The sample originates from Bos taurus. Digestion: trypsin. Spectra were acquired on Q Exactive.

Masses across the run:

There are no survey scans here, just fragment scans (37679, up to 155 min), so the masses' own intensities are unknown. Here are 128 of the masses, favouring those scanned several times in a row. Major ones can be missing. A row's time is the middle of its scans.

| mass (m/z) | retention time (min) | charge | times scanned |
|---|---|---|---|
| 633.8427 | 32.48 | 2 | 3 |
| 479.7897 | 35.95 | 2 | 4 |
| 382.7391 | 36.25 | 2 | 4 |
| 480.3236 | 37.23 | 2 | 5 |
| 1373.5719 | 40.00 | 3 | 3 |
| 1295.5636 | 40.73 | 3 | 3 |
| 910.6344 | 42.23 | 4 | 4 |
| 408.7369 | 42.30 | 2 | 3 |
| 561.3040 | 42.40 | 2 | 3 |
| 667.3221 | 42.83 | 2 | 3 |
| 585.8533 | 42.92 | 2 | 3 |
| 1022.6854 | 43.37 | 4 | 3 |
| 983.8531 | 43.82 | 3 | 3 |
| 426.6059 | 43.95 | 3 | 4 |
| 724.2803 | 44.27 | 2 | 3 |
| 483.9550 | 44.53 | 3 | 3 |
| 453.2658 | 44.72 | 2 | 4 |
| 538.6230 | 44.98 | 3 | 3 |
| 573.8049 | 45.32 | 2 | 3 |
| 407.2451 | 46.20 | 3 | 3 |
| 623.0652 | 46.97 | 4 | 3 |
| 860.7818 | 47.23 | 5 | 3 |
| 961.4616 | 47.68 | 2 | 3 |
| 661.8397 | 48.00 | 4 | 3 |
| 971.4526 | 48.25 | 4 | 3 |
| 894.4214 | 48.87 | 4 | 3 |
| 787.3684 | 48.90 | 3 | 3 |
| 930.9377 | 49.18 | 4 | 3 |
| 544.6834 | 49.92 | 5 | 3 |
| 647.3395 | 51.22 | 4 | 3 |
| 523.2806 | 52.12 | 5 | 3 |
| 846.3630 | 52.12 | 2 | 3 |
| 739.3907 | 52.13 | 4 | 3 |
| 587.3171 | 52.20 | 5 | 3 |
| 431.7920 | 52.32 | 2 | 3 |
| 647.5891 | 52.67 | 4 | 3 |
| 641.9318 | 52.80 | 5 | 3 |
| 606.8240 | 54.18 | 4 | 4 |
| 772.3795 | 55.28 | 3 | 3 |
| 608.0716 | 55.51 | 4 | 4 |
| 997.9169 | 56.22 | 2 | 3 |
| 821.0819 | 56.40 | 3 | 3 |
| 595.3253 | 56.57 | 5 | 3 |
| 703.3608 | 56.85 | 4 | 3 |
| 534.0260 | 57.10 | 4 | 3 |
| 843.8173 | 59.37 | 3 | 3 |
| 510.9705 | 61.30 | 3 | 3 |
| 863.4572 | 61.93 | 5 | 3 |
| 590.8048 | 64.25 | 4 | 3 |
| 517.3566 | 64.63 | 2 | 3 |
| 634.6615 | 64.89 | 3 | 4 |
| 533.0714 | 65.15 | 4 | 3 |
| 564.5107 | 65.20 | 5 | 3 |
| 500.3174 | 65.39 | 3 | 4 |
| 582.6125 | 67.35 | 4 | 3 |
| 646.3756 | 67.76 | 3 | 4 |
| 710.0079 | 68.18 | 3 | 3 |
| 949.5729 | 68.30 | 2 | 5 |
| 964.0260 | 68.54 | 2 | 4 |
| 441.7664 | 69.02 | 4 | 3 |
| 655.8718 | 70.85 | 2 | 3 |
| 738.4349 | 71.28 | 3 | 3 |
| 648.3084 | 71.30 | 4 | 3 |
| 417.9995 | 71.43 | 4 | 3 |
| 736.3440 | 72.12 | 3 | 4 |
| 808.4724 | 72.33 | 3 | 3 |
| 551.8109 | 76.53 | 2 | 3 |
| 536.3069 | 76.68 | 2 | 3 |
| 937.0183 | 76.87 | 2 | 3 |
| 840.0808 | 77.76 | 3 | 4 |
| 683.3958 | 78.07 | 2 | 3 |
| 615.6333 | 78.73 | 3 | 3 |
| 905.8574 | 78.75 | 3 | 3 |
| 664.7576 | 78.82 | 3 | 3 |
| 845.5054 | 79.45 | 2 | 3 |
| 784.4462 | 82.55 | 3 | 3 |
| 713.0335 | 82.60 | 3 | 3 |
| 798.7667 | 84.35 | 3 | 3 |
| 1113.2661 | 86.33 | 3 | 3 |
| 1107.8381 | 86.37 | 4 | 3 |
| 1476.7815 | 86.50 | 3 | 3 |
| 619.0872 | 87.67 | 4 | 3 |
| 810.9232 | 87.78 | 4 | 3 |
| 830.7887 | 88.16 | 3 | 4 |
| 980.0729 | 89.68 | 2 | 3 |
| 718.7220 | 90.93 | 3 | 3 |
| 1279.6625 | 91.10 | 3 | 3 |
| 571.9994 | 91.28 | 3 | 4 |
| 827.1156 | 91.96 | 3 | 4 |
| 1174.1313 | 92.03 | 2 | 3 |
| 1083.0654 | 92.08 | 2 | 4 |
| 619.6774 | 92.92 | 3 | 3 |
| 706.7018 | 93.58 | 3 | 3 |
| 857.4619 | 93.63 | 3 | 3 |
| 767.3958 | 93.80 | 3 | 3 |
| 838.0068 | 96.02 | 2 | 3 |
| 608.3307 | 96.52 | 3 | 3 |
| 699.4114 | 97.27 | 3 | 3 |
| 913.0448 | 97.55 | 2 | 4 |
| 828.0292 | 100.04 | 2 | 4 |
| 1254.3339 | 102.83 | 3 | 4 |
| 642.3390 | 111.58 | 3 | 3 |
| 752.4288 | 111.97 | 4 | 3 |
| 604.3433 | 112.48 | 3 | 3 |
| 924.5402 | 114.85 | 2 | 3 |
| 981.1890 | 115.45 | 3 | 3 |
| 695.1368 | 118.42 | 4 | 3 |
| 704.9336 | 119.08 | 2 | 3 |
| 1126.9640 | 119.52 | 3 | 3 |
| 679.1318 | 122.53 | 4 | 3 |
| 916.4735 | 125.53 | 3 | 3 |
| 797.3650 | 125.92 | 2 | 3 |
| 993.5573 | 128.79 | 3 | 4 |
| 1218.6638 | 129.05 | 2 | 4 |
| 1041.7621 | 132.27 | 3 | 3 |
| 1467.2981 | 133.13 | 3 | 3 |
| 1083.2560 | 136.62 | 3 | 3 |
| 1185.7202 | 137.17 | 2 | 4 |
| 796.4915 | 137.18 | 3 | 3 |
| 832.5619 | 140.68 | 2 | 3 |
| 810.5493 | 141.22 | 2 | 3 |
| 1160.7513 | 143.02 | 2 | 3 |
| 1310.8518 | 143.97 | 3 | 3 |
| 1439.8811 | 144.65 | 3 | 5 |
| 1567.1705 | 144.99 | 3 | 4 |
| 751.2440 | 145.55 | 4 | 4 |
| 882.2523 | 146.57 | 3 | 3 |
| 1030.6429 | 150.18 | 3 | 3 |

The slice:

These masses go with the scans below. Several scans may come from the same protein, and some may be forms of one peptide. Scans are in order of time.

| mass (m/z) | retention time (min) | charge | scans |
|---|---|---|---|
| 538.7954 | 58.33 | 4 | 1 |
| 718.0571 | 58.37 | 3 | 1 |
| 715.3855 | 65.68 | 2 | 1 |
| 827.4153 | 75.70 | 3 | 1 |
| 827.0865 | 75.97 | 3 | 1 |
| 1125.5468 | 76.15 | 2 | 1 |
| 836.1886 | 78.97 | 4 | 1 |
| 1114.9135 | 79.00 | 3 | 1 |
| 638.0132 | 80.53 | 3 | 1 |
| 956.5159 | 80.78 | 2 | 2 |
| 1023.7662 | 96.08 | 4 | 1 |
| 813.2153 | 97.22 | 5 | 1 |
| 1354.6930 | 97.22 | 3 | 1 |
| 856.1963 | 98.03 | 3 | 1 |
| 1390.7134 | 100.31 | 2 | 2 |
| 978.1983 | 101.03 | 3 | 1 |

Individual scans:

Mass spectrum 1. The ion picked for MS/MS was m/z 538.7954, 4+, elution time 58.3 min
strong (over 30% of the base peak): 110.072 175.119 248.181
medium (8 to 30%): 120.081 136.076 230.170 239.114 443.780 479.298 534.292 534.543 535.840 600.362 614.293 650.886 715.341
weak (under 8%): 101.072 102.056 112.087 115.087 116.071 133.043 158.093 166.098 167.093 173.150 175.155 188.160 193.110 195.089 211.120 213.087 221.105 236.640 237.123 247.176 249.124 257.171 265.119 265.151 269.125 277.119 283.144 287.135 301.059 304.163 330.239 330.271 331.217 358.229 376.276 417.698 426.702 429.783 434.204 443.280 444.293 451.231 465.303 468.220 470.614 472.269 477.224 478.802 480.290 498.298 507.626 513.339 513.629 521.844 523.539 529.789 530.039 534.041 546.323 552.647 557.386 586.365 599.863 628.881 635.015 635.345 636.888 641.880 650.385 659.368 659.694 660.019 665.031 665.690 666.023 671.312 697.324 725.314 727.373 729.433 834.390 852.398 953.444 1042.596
Interpreted peaks: {"y_1": 175.119, "y_2": 304.163, "y_3": 451.231, "y_4": 614.293, "y_5": 715.341, "y_6": 852.398, "y_6++": 426.702, "y_7": 953.444, "y_7++": 477.224, "b_1": 358.229, "b_2": 472.269, "b_4++": 443.780, "b_5++": 479.298, "b_6++": 535.840, "b_7++": 600.362, "b_8++": 650.886, "b_10+++": 513.629, "b_13+++": 660.019, "y_1-NH3": 158.093, "y_2-NH3": 287.135, "y_3-NH3": 434.204, "y_6-H2O": 834.390, "y_6-H2O++": 417.698, "y_7-H2O++": 468.220, "b_8-H2O++": 641.880, "parent-H2O++++": 534.292, "parent-NH3++++": 534.543, "int. TH-CO": 211.120, "int. TH-H2O": 221.105, "int. TY-CO": 237.123, "int. TH": 239.114, "int. FE-CO": 249.124, "int. TY": 265.119, "int. FE": 277.119, "immonium Q": 101.072, "immonium E": 102.056, "immonium H": 110.072, "immonium R-NH3": 112.087, "immonium F": 120.081, "immonium Y": 136.076, "intact tag": 230.170}
Best candidate: [TMT6plex]-QNGK[TMT6plex]ALETHTYFER
P(correct): 99%
Competing matches: none in contention

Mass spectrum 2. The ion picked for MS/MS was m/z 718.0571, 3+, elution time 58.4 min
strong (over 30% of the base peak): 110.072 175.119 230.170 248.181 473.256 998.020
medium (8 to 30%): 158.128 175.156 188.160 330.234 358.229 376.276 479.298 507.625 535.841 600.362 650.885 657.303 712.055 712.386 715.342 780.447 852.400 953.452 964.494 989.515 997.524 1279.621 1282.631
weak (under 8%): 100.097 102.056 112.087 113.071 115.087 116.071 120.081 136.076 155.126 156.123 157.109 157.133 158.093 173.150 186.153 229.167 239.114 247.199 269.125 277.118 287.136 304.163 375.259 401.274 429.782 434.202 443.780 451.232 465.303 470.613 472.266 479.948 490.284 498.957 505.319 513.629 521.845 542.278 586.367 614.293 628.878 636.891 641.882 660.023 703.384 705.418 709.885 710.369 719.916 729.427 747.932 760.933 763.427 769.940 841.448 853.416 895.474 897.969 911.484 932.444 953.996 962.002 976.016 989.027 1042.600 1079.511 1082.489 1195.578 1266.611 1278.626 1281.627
Same neutral mass as scan 1, in a different charge state and at about the same time. Shared peaks include that scan's b_8++, y_1, y_2, y_3, y_4, y_5, y_6 and y_7.
Interpreted peaks: {"y_1": 175.119, "y_2": 304.163, "y_3": 451.232, "y_4": 614.293, "y_5": 715.342, "y_6": 852.400, "y_7": 953.452, "y_8": 1082.489, "y_9": 1195.578, "y_10": 1266.611, "y_13++": 897.969, "b_1": 358.229, "b_4++": 443.780, "b_5++": 479.298, "b_6++": 535.841, "b_7++": 600.362, "b_8++": 650.885, "b_10++": 769.940, "y_1-H2O": 157.109, "y_1-NH3": 158.093, "y_2-NH3": 287.136, "y_3-NH3": 434.202, "b_8-H2O++": 641.882, "b_10-H2O++": 760.933, "a_1": 330.234, "parent-H2O+++": 712.055, "parent-NH3+++": 712.386, "immonium E": 102.056, "immonium H": 110.072, "immonium R-NH3": 112.087, "immonium F": 120.081, "immonium Y": 136.076, "intact tag": 230.170}
Best candidate: [TMT6plex]-QNGK[TMT6plex]ALETHTYFER
P(correct): 99%
Competing matches: none in contention

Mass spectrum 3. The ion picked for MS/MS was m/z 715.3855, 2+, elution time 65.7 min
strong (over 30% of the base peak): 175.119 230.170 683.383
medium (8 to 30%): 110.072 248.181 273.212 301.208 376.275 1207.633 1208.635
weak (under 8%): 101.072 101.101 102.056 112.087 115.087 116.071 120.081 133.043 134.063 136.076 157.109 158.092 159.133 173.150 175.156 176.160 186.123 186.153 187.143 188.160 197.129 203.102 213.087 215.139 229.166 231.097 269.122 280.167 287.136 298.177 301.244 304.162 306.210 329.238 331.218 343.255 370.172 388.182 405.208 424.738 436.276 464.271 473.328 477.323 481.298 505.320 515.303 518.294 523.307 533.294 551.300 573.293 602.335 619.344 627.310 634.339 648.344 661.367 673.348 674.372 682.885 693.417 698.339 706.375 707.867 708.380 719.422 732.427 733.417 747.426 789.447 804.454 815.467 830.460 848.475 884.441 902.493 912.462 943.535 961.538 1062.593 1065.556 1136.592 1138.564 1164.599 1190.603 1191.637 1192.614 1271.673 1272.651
Interpreted peaks: {"y_1": 175.119, "y_2": 304.162, "y_3": 405.208, "y_4": 518.294, "y_5": 619.344, "y_6": 732.427, "b_1": 301.208, "b_2": 464.271, "b_3": 551.300, "b_4": 698.339, "b_6": 912.462, "y_1-H2O": 157.109, "y_1-NH3": 158.092, "y_2-NH3": 287.136, "y_3-NH3": 388.182, "y_7-CH4SO": 815.467, "y_8-CH4SO": 902.493, "y_9-CH4SO": 1065.556, "b_3-H2O": 533.294, "b_4-CH4SO": 634.339, "b_5-CH4SO": 747.426, "b_6-CH4SO": 848.475, "a_1": 273.212, "a_2": 436.276, "a_3": 523.307, "parent-CH4SO++": 683.383, "parent-H2O++": 706.375, "immonium E": 102.056, "immonium R-NH3": 112.087, "immonium Y": 136.076, "intact tag": 230.170}
Best candidate: [TMT6plex]-AYSM[Oxidation]LTITER
P(correct): 99%
Competing matches: none in contention

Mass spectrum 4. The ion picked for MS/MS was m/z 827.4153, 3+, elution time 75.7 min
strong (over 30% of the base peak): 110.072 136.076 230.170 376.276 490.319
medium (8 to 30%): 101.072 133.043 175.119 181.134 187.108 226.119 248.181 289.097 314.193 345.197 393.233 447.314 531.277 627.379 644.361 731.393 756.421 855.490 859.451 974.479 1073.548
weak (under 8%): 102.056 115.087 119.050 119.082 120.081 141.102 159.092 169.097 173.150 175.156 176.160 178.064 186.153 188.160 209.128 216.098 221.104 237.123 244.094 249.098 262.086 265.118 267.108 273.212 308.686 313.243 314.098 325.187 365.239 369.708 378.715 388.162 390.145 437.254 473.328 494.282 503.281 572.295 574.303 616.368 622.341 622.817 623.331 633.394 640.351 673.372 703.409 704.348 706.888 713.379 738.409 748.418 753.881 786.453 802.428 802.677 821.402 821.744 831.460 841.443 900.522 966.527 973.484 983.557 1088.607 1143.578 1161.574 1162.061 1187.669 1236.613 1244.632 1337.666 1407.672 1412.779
Interpreted peaks: {"y_1": 376.276, "y_2": 490.319, "y_3": 627.379, "y_3++": 314.193, "y_4": 756.421, "y_4++": 378.715, "y_5": 855.490, "y_6": 983.557, "y_7": 1143.578, "y_7++": 572.295, "y_8": 1244.632, "y_8++": 622.817, "y_9++": 704.348, "y_10++": 753.881, "b_1": 345.197, "b_2": 531.277, "b_3": 644.361, "b_4": 731.393, "b_5": 859.451, "b_6": 974.479, "b_7": 1073.548, "b_8": 1236.613, "b_9": 1337.666, "y_4-H2O": 738.409, "y_4-H2O++": 369.708, "y_6-NH3": 966.527, "b_4-H2O": 713.379, "b_5-H2O": 841.443, "a_2": 503.281, "a_3": 616.368, "a_5": 831.460, "parent-NH3+++": 821.744, "int. SQ": 216.098, "int. YT-CO": 237.123, "int. QN[Deamidated]": 244.094, "int. EH-H2O": 249.098, "int. TC[Carbamidomethyl]": 262.086, "int. YT": 265.118, "int. EH": 267.108, "int. C[Carbamidomethyl]Q": 289.097, "int. TC[Carbamidomethyl]Q": 390.145, "immonium Q": 101.072, "immonium E": 102.056, "immonium H": 110.072, "immonium C(cam)": 133.043, "immonium Y": 136.076, "immonium W": 159.092, "intact tag": 230.170}
Best candidate: [TMT6plex]-DWLSQN[Deamidated]VYTC[Carbamidomethyl]QVEHNK[TMT6plex]
P(correct): 99%
Competing matches: none in contention

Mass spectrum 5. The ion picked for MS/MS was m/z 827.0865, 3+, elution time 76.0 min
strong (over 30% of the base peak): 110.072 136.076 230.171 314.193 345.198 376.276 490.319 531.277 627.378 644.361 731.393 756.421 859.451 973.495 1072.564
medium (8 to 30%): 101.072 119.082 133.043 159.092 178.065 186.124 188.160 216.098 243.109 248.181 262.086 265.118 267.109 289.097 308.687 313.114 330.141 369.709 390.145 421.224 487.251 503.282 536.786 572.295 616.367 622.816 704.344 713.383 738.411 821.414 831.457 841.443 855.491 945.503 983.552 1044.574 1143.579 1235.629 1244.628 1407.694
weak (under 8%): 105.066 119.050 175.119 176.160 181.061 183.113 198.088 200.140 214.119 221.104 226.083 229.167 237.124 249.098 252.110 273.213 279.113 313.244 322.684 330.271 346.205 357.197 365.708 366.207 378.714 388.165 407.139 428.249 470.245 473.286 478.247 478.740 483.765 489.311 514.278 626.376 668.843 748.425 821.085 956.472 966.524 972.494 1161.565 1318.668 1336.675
Compared with scan 4, the neutral mass is about 0.99 Da lighter. Shared peaks include scan 4's y_4++, y_5, y_6, y_7, y_7++, y_8, y_8++ and y_9++. Shifted by that mass: scan 4's b_6 to 973.495, b_7 to 1072.564, b_8 to 1235.629, b_9 to 1336.675.
Interpreted peaks: {"y_1": 376.276, "y_2": 490.319, "y_3": 627.378, "y_3++": 314.193, "y_4": 756.421, "y_4++": 378.714, "y_5": 855.491, "y_5++": 428.249, "y_6": 983.552, "y_7": 1143.579, "y_7++": 572.295, "y_8": 1244.628, "y_8++": 622.816, "y_9": 1407.694, "y_9++": 704.344, "b_1": 345.198, "b_2": 531.277, "b_3": 644.361, "b_4": 731.393, "b_5": 859.451, "b_6": 973.495, "b_7": 1072.564, "b_8": 1235.629, "b_9": 1336.675, "y_4-H2O": 738.411, "y_4-H2O++": 369.709, "y_6-NH3": 966.524, "y_6-NH3++": 483.765, "b_4-H2O": 713.383, "b_5-H2O": 841.443, "b_6-NH3": 956.472, "b_9-H2O": 1318.668, "a_2": 503.282, "a_3": 616.367, "a_5": 831.457, "a_6": 945.503, "a_7": 1044.574, "parent-H2O+++": 821.085, "parent-NH3+++": 821.414, "int. NV-CO": 186.124, "int. SQ-H2O": 198.088, "int. NV": 214.119, "int. SQ": 216.098, "int. YT-CO": 237.124, "int. QN": 243.109, "int. EH-H2O": 249.098, "int. HN": 252.110, "int. TC[Carbamidomethyl]": 262.086, "int. YT": 265.118, "int. EH": 267.109, "int. C[Carbamidomethyl]Q": 289.097, "int. SQN": 330.141, "int. C[Carbamidomethyl]QV": 388.165, "int. TC[Carbamidomethyl]Q": 390.145, "immonium Q": 101.072, "immonium H": 110.072, "immonium C(cam)": 133.043, "immonium Y": 136.076, "immonium W": 159.092, "intact tag": 230.171}
Best candidate: [TMT6plex]-DWLSQNVYTC[Carbamidomethyl]QVEHNK[TMT6plex]
P(correct): 99%
Competing matches: none in contention

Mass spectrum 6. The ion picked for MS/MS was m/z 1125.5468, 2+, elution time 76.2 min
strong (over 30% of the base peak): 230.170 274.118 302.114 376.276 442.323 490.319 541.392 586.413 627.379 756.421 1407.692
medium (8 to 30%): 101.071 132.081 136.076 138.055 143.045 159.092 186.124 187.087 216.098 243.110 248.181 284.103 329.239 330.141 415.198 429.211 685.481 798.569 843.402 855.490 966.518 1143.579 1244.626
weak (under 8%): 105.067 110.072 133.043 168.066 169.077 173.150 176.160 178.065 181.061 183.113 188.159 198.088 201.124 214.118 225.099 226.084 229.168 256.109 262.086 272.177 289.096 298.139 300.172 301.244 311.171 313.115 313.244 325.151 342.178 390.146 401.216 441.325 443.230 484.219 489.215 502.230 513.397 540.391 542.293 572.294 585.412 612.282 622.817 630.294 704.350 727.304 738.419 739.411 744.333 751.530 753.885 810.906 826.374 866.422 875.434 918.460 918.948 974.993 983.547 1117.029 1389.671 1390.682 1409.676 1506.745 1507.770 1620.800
Compared with scan 5, this peptide measures about 229.16 Da lighter. Recurring here: that scan's y_4, y_5, y_6, y_7, y_8, y_8++, y_9 and y_9++. Moved by the same mass: scan 5's b_2 to 302.114, b_3 to 415.198, b_4 to 502.230, b_5 to 630.294, b_6 to 744.333.
Interpreted peaks: {"y_1": 376.276, "y_2": 490.319, "y_3": 627.379, "y_4": 756.421, "y_5": 855.490, "y_6": 983.547, "y_7": 1143.579, "y_8": 1244.626, "y_8++": 622.817, "y_9": 1407.692, "y_9++": 704.350, "y_10++": 753.885, "y_11": 1620.800, "y_11++": 810.906, "y_14++": 974.993, "b_2": 302.114, "b_3": 415.198, "b_4": 502.230, "b_5": 630.294, "b_6": 744.333, "b_7": 843.402, "y_6-NH3": 966.518, "y_9-H2O": 1389.671, "y_12-NH3++": 866.422, "b_2-H2O": 284.103, "b_4-H2O": 484.219, "b_5-H2O": 612.282, "b_6-NH3": 727.304, "b_7-NH3": 826.374, "a_2": 274.118, "parent-NH3++": 1117.029, "int. LS-H2O": 183.113, "int. NV-CO": 186.124, "int. SQ-H2O": 198.088, "int. LS": 201.124, "int. NV": 214.118, "int. SQ": 216.098, "int. QN": 243.110, "int. TC[Carbamidomethyl]": 262.086, "int. WL-CO": 272.177, "int. C[Carbamidomethyl]Q": 289.096, "int. WL": 300.172, "int. SQN": 330.141, "int. QNV": 342.178, "int. TC[Carbamidomethyl]Q": 390.146, "int. SQNV": 429.211, "int. TC[Carbamidomethyl]QV": 489.215, "immonium Q": 101.071, "immonium H": 110.072, "immonium C(cam)": 133.043, "immonium Y": 136.076, "immonium W": 159.092, "intact tag": 230.170, "y_9-H2O 13C": 1390.682}
Best candidate: DWLSQNVYTC[Carbamidomethyl]QVEHNK[TMT6plex]
P(correct): 99%
Competing matches: none in contention

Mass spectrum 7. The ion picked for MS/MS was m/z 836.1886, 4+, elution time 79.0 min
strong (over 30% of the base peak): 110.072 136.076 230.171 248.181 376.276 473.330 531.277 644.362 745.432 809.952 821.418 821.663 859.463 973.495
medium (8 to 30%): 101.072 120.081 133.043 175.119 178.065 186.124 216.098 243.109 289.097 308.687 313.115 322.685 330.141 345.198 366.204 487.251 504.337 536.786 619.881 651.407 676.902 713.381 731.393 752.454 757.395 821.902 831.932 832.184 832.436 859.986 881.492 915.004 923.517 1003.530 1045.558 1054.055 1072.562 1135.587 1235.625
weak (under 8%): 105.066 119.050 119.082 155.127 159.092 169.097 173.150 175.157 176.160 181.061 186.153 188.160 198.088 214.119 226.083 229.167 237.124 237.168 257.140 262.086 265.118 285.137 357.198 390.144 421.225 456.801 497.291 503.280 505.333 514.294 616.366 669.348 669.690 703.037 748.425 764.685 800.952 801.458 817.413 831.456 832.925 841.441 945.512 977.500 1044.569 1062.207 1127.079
Against scan 5, the neutral mass is about 862.49 Da heavier. Recurring here: scan 5's b_1, b_2, b_3, b_4, b_6, b_7, b_8 and y_1. Moved by the same mass, divided by the ion's charge: that scan's y_3++ to 745.432 (y_8++ here), y_4++ to 809.952 (y_9++ here), y_7++ to 1003.530 (y_12++ here), y_8++ to 1054.055 (y_13++ here), y_9++ to 1135.587 (y_14++ here).
Interpreted peaks: {"y_1": 376.276, "y_2": 504.337, "y_3": 651.407, "y_4": 752.454, "y_5": 881.492, "y_6++": 619.881, "y_7++": 676.902, "y_8++": 745.432, "y_8+++": 497.291, "y_9++": 809.952, "y_11++": 923.517, "y_12++": 1003.530, "y_13++": 1054.055, "y_13+++": 703.037, "y_14++": 1135.587, "y_14+++": 757.395, "b_1": 345.198, "b_2": 531.277, "b_3": 644.362, "b_4": 731.393, "b_6": 973.495, "b_7": 1072.562, "b_8": 1235.625, "y_9-H2O++": 800.952, "y_11-NH3++": 915.004, "y_14-NH3++": 1127.079, "b_4-H2O": 713.381, "b_5-H2O": 841.441, "a_2": 503.280, "a_3": 616.366, "a_7": 1044.569, "parent-NH3++++": 831.932, "int. NV-CO": 186.124, "int. SQ-H2O": 198.088, "int. NV": 214.119, "int. SQ": 216.098, "int. YT-CO": 237.124, "int. QN": 243.109, "int. TC[Carbamidomethyl]": 262.086, "int. YT": 265.118, "int. C[Carbamidomethyl]Q": 289.097, "int. SQN": 330.141, "int. TC[Carbamidomethyl]Q": 390.144, "immonium Q": 101.072, "immonium H": 110.072, "immonium F": 120.081, "immonium C(cam)": 133.043, "immonium Y": 136.076, "immonium W": 159.092, "intact tag": 230.171, "y_9-H2O++ 13C": 801.458, "parent-NH3++++ 13C": 832.184, "parent-NH3++++ 13C2": 832.436}
Best candidate: [TMT6plex]-DWLSQNVYTC[Carbamidomethyl]QVEHNK[TMT6plex]ETFQK[TMT6plex]
P(correct): 99%
Competing matches: none in contention

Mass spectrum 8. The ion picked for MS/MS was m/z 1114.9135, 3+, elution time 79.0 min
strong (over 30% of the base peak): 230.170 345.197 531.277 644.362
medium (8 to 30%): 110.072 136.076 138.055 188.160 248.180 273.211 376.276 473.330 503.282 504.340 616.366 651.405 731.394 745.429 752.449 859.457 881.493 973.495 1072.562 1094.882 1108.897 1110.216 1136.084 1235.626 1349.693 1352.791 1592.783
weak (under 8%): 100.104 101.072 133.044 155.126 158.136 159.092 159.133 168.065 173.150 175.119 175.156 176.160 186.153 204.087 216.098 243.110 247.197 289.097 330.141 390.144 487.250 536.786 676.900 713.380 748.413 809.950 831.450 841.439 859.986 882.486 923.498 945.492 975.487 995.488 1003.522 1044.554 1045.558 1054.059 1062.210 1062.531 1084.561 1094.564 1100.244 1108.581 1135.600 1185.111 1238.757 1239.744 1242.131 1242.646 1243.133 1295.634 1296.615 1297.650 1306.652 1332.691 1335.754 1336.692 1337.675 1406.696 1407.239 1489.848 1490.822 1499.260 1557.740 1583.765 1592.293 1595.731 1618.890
Interpreted peaks: {"y_1": 376.276, "y_2": 504.340, "y_3": 651.405, "y_4": 752.449, "y_5": 881.493, "y_6": 1238.757, "y_7": 1352.791, "y_7++": 676.900, "y_8": 1489.848, "y_8++": 745.429, "y_9": 1618.890, "y_9++": 809.950, "y_11++": 923.498, "y_12++": 1003.522, "y_13++": 1054.059, "y_14++": 1135.600, "y_15++": 1185.111, "y_16++": 1242.131, "y_18++": 1349.693, "y_20++": 1499.260, "b_1": 345.197, "b_2": 531.277, "b_3": 644.362, "b_4": 731.394, "b_5": 859.457, "b_6": 973.495, "b_7": 1072.562, "b_8": 1235.626, "b_9": 1336.692, "b_14++": 995.488, "b_17++": 1295.634, "y_7-NH3": 1335.754, "y_13-NH3++": 1045.558, "y_17-NH3++": 1297.650, "b_4-H2O": 713.380, "b_5-H2O": 841.439, "b_18-NH3++": 1337.675, "a_2": 503.282, "a_3": 616.366, "parent-H2O+++": 1108.581, "parent-NH3+++": 1108.897, "int. SQ": 216.098, "int. QN": 243.110, "int. C[Carbamidomethyl]Q": 289.097, "int. SQN": 330.141, "int. TC[Carbamidomethyl]Q": 390.144, "immonium Q": 101.072, "immonium H": 110.072, "immonium C(cam)": 133.044, "immonium Y": 136.076, "immonium W": 159.092, "intact tag": 230.170}
Best candidate: [TMT6plex]-DWLSQNVYTC[Carbamidomethyl]QVEHNK[TMT6plex]ETFQK[TMT6plex] with an M+1 precursor
P(correct): 99%
Competing matches: none in contention

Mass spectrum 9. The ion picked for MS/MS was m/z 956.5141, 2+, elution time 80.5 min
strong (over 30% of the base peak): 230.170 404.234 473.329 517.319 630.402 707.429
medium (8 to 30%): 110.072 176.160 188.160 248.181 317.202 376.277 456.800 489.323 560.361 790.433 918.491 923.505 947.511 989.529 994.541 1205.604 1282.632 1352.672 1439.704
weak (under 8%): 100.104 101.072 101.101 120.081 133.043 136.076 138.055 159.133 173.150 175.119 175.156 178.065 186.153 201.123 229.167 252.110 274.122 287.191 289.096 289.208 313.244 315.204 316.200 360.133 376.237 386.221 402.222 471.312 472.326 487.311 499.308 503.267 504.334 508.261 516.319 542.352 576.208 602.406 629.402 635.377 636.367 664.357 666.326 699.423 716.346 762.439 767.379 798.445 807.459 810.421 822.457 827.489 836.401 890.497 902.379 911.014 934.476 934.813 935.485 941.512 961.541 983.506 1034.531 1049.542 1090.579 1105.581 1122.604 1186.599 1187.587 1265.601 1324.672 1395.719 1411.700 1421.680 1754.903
Interpreted peaks: {"y_1": 376.277, "y_2": 473.329, "y_3": 560.361, "y_4": 707.429, "y_5": 822.457, "y_6": 923.505, "y_7": 994.541, "y_8": 1122.604, "y_9": 1282.632, "y_10": 1395.719, "b_1": 317.202, "b_2": 404.234, "b_3": 517.319, "b_4": 630.402, "b_5": 790.433, "b_6": 918.491, "b_7": 989.529, "b_8": 1090.579, "b_9": 1205.604, "b_10": 1352.672, "b_11": 1439.704, "y_3-H2O": 542.352, "y_8-NH3": 1105.581, "y_9-NH3": 1265.601, "b_2-H2O": 386.221, "b_3-H2O": 499.308, "b_9-H2O": 1187.587, "a_1": 289.208, "a_2": 376.237, "a_3": 489.323, "a_4": 602.406, "a_5": 762.439, "a_6": 890.497, "a_7": 961.541, "a_10": 1324.672, "a_11": 1411.700, "parent-H2O++": 947.511, "int. SL": 201.123, "int. IC[Carbamidomethyl]": 274.122, "int. C[Carbamidomethyl]Q": 289.096, "int. C[Carbamidomethyl]QA": 360.133, "immonium Q": 101.072, "immonium F": 120.081, "immonium C(cam)": 133.043, "intact tag": 230.170}
Best candidate: [TMT6plex]-SSLIC[Carbamidomethyl]QATDFSPK[TMT6plex]
P(correct): 99%
Competing matches: none in contention

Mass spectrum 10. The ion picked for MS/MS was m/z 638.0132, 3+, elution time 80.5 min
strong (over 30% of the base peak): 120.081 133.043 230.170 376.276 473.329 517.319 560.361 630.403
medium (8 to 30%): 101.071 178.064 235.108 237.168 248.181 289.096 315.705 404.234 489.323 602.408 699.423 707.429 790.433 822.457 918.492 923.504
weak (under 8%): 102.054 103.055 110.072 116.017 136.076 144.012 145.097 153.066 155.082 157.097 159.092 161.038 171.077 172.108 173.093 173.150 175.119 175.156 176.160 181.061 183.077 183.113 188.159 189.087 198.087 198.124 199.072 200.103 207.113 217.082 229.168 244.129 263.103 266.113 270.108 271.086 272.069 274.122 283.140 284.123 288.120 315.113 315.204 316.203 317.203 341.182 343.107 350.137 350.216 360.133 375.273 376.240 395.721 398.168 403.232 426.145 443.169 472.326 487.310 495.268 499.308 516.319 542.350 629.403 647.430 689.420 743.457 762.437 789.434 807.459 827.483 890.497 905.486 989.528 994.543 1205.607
The same neutral mass as scan 9, in a different charge state and at about the same time. Shared peaks include scan 9's b_9, y_1, y_2, y_3, y_4, y_5, y_6 and y_7.
Interpreted peaks: {"y_1": 376.276, "y_2": 473.329, "y_2++": 237.168, "y_3": 560.361, "y_4": 707.429, "y_5": 822.457, "y_6": 923.504, "y_7": 994.543, "b_1": 317.203, "b_2": 404.234, "b_3": 517.319, "b_4": 630.403, "b_5": 790.433, "b_6": 918.492, "b_7": 989.528, "b_9": 1205.607, "y_3-H2O": 542.350, "y_4-H2O": 689.420, "y_6-H2O": 905.486, "b_3-H2O": 499.308, "a_2": 376.240, "a_3": 489.323, "a_4": 602.408, "a_5": 762.437, "a_6": 890.497, "int. AT-CO": 145.097, "int. AT-H2O": 155.082, "int. QA-CO": 172.108, "int. AT": 173.093, "int. TD-CO": 189.087, "int. TD-H2O": 199.072, "int. QA": 200.103, "int. FS-CO": 207.113, "int. TD": 217.082, "int. FS": 235.108, "int. DF": 263.103, "int. ATD-H2O": 270.108, "int. IC[Carbamidomethyl]": 274.122, "int. ATD": 288.120, "int. C[Carbamidomethyl]Q": 289.096, "int. DFS": 350.137, "int. C[Carbamidomethyl]QA": 360.133, "immonium Q": 101.071, "immonium F": 120.081, "immonium C(cam)": 133.043, "intact tag": 230.170}
Best candidate: [TMT6plex]-SSLIC[Carbamidomethyl]QATDFSPK[TMT6plex]
P(correct): 99%
Competing matches: none in contention

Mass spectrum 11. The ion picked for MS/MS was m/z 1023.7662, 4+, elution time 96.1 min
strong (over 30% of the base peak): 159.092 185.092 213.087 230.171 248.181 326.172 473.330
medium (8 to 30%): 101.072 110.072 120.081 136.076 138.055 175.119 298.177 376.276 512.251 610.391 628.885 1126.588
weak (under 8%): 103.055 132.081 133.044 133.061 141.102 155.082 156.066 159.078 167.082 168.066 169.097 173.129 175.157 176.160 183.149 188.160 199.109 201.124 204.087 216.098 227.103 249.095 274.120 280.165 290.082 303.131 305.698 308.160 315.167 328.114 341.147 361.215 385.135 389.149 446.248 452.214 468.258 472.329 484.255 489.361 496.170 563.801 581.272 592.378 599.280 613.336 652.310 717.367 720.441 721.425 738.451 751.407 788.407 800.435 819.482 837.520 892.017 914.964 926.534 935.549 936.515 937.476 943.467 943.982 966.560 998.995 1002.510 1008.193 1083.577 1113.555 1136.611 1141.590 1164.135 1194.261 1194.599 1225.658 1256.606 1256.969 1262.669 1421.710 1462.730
Interpreted peaks: {"y_1": 376.276, "y_2": 473.330, "y_3": 610.391, "y_3++": 305.698, "y_4": 738.451, "y_5": 837.520, "y_6": 966.560, "y_7": 1126.588, "y_7++": 563.801, "y_8": 1225.658, "y_8++": 613.336, "y_10++": 751.407, "y_13++": 914.964, "y_14++": 943.467, "b_5": 788.407, "y_3-H2O": 592.378, "y_4-H2O": 720.441, "y_4-NH3": 721.425, "y_4-NH3++": 361.215, "y_15-NH3++": 998.995, "int. LPS-H2O": 280.165, "int. LPS": 298.177, "int. SSQ": 303.131, "int. SQV": 315.167, "int. PDD": 328.114, "int. GPDD": 385.135, "int. VC[Carbamidomethyl]E": 389.149, "immonium Q": 101.072, "immonium H": 110.072, "immonium F": 120.081, "immonium C(cam)": 133.044, "immonium Y": 136.076, "immonium W": 159.092, "intact tag": 230.171}
Best candidate: [TMT6plex]-DGLWSASSQVVLPSSSTFQGPDDYLVC[Carbamidomethyl]EVQHPK[TMT6plex]
P(correct): 90%
Competing matches: none in contention

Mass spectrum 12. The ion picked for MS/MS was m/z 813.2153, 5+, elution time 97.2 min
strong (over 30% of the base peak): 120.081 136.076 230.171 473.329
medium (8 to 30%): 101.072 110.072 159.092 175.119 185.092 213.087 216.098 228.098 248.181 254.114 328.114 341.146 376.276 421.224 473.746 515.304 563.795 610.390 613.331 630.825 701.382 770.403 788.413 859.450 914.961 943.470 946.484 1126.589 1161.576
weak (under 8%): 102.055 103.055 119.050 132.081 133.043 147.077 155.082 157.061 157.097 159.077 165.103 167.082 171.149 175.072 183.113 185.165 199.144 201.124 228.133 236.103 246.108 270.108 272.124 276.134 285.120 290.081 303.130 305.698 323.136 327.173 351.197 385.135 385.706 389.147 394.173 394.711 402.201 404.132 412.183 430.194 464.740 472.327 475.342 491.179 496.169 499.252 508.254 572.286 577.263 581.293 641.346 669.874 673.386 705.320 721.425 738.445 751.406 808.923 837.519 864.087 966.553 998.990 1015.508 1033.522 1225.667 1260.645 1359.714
Interpreted peaks: {"y_1": 376.276, "y_2": 473.329, "y_3": 610.390, "y_3++": 305.698, "y_4": 738.445, "y_5": 837.519, "y_6": 966.553, "y_7": 1126.589, "y_7++": 563.795, "y_8": 1225.667, "y_8++": 613.331, "y_9++": 669.874, "y_10++": 751.406, "y_11++": 808.923, "y_13++": 914.961, "y_14++": 943.470, "y_21+++": 864.087, "b_3": 515.304, "b_4": 701.382, "b_5": 788.413, "b_6": 859.450, "b_7": 946.484, "b_8": 1033.522, "b_9": 1161.576, "b_10": 1260.645, "b_11": 1359.714, "y_4-NH3": 721.425, "y_15-NH3++": 998.990, "b_5-H2O": 770.403, "b_8-H2O": 1015.508, "a_4": 673.386, "int. SS-CO": 147.077, "int. GP": 155.082, "int. SS-H2O": 157.061, "int. PS-CO": 157.097, "int. SA": 159.077, "int. PS-H2O": 167.082, "int. VV-CO": 171.149, "int. SS": 175.072, "int. PS": 185.092, "int. VV": 199.144, "int. PD": 213.087, "int. SQ": 216.098, "int. SAS-H2O": 228.098, "int. QV": 228.133, "int. SAS": 246.108, "int. PSS-H2O": 254.114, "int. GPD": 270.108, "int. PSS": 272.124, "int. FQ": 276.134, "int. SSQ-H2O": 285.120, "int. C[Carbamidomethyl]E": 290.081, "int. SSQ": 303.130, "int. PDD": 328.114, "int. GPDD": 385.135, "int. VC[Carbamidomethyl]E": 389.147, "int. SSQV": 402.201, "int. PSSSA": 430.194, "int. PDDY": 491.179, "int. PSSSAF": 577.263, "immonium Q": 101.072, "immonium E": 102.055, "immonium H": 110.072, "immonium F": 120.081, "immonium C(cam)": 133.043, "immonium Y": 136.076, "immonium W": 159.092, "intact tag": 230.171}
Best candidate: [TMT6plex]-DGLWSASSQVVLPSSSAFQGPDDYLVC[Carbamidomethyl]EVQHPK[TMT6plex]
P(correct): 99%
Competing matches: none in contention

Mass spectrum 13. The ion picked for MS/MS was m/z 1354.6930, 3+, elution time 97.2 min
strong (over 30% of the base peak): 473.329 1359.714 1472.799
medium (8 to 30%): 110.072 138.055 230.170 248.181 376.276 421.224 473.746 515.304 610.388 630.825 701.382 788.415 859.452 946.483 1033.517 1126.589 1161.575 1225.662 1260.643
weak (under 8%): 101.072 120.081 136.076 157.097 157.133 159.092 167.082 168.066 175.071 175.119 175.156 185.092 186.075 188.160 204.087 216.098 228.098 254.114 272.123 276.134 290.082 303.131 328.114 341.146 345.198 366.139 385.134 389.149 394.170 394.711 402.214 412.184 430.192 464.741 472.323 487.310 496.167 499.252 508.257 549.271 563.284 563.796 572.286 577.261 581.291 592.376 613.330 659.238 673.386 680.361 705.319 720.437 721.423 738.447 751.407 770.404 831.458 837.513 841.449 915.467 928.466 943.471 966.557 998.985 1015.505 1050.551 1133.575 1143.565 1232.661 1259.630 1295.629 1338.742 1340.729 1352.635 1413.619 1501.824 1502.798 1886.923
Same neutral mass as scan 12, at another charge and at about the same time. Shared peaks include scan 12's y_5, y_6, y_7, y_7++, y_8, y_8++, y_10++ and y_14++.
Interpreted peaks: {"y_1": 376.276, "y_2": 473.329, "y_3": 610.388, "y_4": 738.447, "y_5": 837.513, "y_6": 966.557, "y_7": 1126.589, "y_7++": 563.796, "y_8": 1225.662, "y_8++": 613.330, "y_9": 1338.742, "y_10++": 751.407, "y_14++": 943.471, "y_21++": 1295.629, "b_1": 345.198, "b_3": 515.304, "b_4": 701.382, "b_5": 788.415, "b_6": 859.452, "b_7": 946.483, "b_8": 1033.517, "b_9": 1161.575, "b_10": 1260.643, "b_11": 1359.714, "b_12": 1472.799, "y_3-H2O": 592.376, "y_4-H2O": 720.437, "y_4-NH3": 721.423, "y_15-NH3++": 998.985, "b_5-H2O": 770.404, "b_6-H2O": 841.449, "b_7-H2O": 928.466, "b_8-H2O": 1015.505, "b_9-H2O": 1143.565, "a_3": 487.310, "a_4": 673.386, "a_6": 831.458, "a_9": 1133.575, "int. PS-CO": 157.097, "int. PS-H2O": 167.082, "int. SS": 175.071, "int. PS": 185.092, "int. SQ": 216.098, "int. PSS-H2O": 254.114, "int. PSS": 272.123, "int. FQ": 276.134, "int. C[Carbamidomethyl]E": 290.082, "int. SSQ": 303.131, "int. PDD": 328.114, "int. GPDD": 385.134, "int. VC[Carbamidomethyl]E": 389.149, "int. PSSSA": 430.192, "int. PSSSAF": 577.261, "immonium Q": 101.072, "immonium H": 110.072, "immonium F": 120.081, "immonium Y": 136.076, "immonium W": 159.092, "intact tag": 230.170}
Best candidate: [TMT6plex]-DGLWSASSQVVLPSSSAFQGPDDYLVC[Carbamidomethyl]EVQHPK[TMT6plex]
P(correct): 90%
Competing matches: none in contention

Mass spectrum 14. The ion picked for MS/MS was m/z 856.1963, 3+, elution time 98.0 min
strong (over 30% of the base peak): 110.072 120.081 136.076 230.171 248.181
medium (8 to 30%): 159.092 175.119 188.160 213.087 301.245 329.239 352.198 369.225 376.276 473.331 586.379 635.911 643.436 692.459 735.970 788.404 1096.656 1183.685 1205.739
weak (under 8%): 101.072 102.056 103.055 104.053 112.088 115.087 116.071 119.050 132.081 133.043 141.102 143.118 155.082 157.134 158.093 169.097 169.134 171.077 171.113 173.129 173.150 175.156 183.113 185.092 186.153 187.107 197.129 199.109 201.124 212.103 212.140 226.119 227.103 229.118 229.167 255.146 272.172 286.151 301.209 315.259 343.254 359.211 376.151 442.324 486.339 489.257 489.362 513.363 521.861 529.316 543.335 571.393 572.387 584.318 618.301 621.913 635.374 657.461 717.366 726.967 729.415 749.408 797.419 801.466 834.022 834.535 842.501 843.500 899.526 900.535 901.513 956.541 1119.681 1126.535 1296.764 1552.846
Interpreted peaks: {"y_1": 175.119, "y_2": 272.172, "y_3": 369.225, "y_7": 801.466, "y_8": 900.535, "y_10": 1096.656, "y_11": 1183.685, "y_12": 1296.764, "y_19++": 1119.681, "b_1": 329.239, "b_2": 442.324, "b_3": 513.363, "b_5++": 486.339, "b_6++": 521.861, "b_7++": 586.379, "b_8++": 635.911, "b_9++": 692.459, "b_10++": 735.970, "b_12++": 834.022, "y_1-NH3": 158.093, "y_2-NH3": 255.146, "y_3-NH3": 352.198, "b_10-H2O++": 726.967, "a_1": 301.245, "int. IATK[TMT6plex]": 643.436, "immonium E": 102.056, "immonium R-NH3": 112.088, "immonium F": 120.081, "intact tag": 230.171}
Best candidate: [TMT6plex]-VIATK[TMT6plex]AEVLSPVVSVFVPPR
P(correct): 99%
Competing matches: none in contention

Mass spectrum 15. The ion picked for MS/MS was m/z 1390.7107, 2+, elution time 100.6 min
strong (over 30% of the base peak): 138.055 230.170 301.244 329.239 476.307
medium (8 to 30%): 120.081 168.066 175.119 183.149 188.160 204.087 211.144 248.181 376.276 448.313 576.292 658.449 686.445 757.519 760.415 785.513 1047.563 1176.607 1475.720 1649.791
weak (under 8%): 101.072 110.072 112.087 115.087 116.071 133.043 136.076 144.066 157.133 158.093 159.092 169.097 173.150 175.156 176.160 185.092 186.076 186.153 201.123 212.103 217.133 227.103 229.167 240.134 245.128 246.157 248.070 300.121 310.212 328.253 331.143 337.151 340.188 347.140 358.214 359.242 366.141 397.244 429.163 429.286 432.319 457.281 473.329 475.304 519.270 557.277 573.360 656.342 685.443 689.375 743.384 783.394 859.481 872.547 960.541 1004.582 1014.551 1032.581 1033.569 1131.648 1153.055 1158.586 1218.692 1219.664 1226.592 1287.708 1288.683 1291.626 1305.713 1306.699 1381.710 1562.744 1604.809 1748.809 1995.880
Interpreted peaks: {"y_1": 175.119, "y_2": 246.157, "y_3": 359.242, "y_4": 519.270, "y_5": 576.292, "y_6": 689.375, "y_7": 760.415, "y_8": 859.481, "y_9": 960.541, "y_10": 1047.563, "y_11": 1176.607, "y_12": 1291.626, "y_14": 1475.720, "y_15": 1562.744, "y_16": 1649.791, "y_22++": 1153.055, "y_23++": 1226.592, "b_1": 329.239, "b_2": 476.307, "b_3": 573.360, "b_4": 686.445, "b_5": 785.513, "b_6": 872.547, "b_7": 1032.581, "b_8": 1131.648, "b_9": 1218.692, "b_10": 1305.713, "b_13": 1604.809, "y_1-NH3": 158.093, "y_7-NH3": 743.384, "y_11-H2O": 1158.586, "b_7-H2O": 1014.551, "b_10-H2O": 1287.708, "a_1": 301.244, "a_2": 448.313, "a_4": 658.449, "a_5": 757.519, "a_7": 1004.582, "parent-H2O++": 1381.710, "int. PL-CO": 183.149, "int. SP": 185.092, "int. TV": 201.123, "int. PL": 211.144, "int. FP-CO": 217.133, "int. FP": 245.128, "int. SC[Carbamidomethyl]": 248.070, "int. PSD": 300.121, "int. PLV": 310.212, "int. LGC[Carbamidomethyl]": 331.143, "int. VSC[Carbamidomethyl]": 347.140, "int. FPL": 358.214, "int. PLVS": 397.244, "int. PSDE": 429.163, "int. FPLV": 457.281, "int. PLVSC[Carbamidomethyl]": 557.277, "int. PLVSC[Carbamidomethyl]V": 656.342, "immonium R-NH3": 112.087, "immonium F": 120.081, "immonium C(cam)": 133.043, "intact tag": 230.170}
Best candidate: [TMT6plex]-VFPLVSC[Carbamidomethyl]VSSPSDESTVALGC[Carbamidomethyl]LAR
P(correct): 99%
Competing matches: none in contention

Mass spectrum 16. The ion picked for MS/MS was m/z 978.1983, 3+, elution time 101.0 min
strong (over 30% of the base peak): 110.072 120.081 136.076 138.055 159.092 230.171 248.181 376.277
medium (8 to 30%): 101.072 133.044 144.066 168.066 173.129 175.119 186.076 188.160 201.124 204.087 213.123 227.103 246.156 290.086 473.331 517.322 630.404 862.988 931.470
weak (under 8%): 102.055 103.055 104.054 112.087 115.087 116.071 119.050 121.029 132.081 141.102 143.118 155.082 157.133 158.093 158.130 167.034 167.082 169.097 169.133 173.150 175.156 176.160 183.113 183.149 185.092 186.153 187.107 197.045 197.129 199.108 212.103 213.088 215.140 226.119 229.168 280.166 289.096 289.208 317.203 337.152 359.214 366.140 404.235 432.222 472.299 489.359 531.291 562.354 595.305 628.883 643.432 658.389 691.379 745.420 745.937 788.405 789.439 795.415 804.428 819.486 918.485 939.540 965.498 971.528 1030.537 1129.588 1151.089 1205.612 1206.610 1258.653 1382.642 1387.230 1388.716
Interpreted peaks: {"y_1": 175.119, "y_4": 595.305, "y_6": 795.415, "y_10++": 745.937, "y_12++": 862.988, "b_1": 317.203, "b_2": 404.235, "b_3": 517.322, "b_4": 630.404, "b_6": 918.485, "b_9": 1205.612, "y_1-NH3": 158.093, "a_1": 289.208, "parent-NH3+++": 971.528, "immonium Q": 101.072, "immonium R-NH3": 112.087, "immonium F": 120.081, "immonium C(cam)": 133.044, "immonium W": 159.092, "intact tag": 230.171, "b_9 13C": 1206.610}
Best candidate: [TMT6plex]-SSLIC[Carbamidomethyl]QATDFSPK[TMT6plex]QISLSWFR with an M+3 precursor
P(correct): 85%
Competing matches: anything else (prob. 15%)

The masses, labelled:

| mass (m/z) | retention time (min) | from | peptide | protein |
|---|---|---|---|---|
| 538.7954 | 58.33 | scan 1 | [TMT6plex]-QNGK[TMT6plex]ALETHTYFER | Ig mu chain C region (A0A3Q1M032) |
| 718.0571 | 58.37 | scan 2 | [TMT6plex]-QNGK[TMT6plex]ALETHTYFER | Ig mu chain C region (A0A3Q1M032) |
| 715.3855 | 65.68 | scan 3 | [TMT6plex]-AYSM[Oxidation]LTITER | Ig mu chain C region (A0A3Q1M032) |
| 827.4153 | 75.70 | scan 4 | [TMT6plex]-DWLSQN[Deamidated]VYTC[Carbamidomethyl]QVEHNK[TMT6plex] | Ig mu chain C region (A0A3Q1M032) |
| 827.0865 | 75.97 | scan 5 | [TMT6plex]-DWLSQNVYTC[Carbamidomethyl]QVEHNK[TMT6plex] | Ig mu chain C region (A0A3Q1M032) |
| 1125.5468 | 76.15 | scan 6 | DWLSQNVYTC[Carbamidomethyl]QVEHNK[TMT6plex] | Ig mu chain C region (A0A3Q1M032) |
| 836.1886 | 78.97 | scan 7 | [TMT6plex]-DWLSQNVYTC[Carbamidomethyl]QVEHNK[TMT6plex]ETFQK[TMT6plex] | Ig mu chain C region (A0A3Q1M032) |
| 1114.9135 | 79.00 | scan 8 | [TMT6plex]-DWLSQNVYTC[Carbamidomethyl]QVEHNK[TMT6plex]ETFQK[TMT6plex] with an M+1 precursor | Ig mu chain C region (A0A3Q1M032) |
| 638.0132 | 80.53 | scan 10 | [TMT6plex]-SSLIC[Carbamidomethyl]QATDFSPK[TMT6plex] | Ig mu chain C region (A0A3Q1M032) |
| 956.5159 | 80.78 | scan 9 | [TMT6plex]-SSLIC[Carbamidomethyl]QATDFSPK[TMT6plex] | Ig mu chain C region (A0A3Q1M032) |
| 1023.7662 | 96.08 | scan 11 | [TMT6plex]-DGLWSASSQVVLPSSSTFQGPDDYLVC[Carbamidomethyl]EVQHPK[TMT6plex] | a variant or close relative of Ig mu chain C region (A0A3Q1M032) |
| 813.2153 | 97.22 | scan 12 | [TMT6plex]-DGLWSASSQVVLPSSSAFQGPDDYLVC[Carbamidomethyl]EVQHPK[TMT6plex] | Ig mu chain C region (A0A3Q1M032) |
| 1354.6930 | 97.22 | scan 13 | [TMT6plex]-DGLWSASSQVVLPSSSAFQGPDDYLVC[Carbamidomethyl]EVQHPK[TMT6plex] | Ig mu chain C region (A0A3Q1M032) |
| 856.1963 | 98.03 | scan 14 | [TMT6plex]-VIATK[TMT6plex]AEVLSPVVSVFVPPR | a variant or close relative of Ig mu chain C region (A0A3Q1M032) |
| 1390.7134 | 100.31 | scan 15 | [TMT6plex]-VFPLVSC[Carbamidomethyl]VSSPSDESTVALGC[Carbamidomethyl]LAR | Ig mu chain C region (A0A3Q1M032) |
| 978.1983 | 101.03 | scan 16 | [TMT6plex]-SSLIC[Carbamidomethyl]QATDFSPK[TMT6plex]QISLSWFR with an M+3 precursor | Ig mu chain C region (A0A3Q1M032) |

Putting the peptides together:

- Scans 1, 2, 3, 4, 5, 6, 7, 8, 9, 10, 11, 12, 13, 14, 15 and 16: 10 peptides of Ig mu chain C region (A0A3Q1M032) or of its close relatives.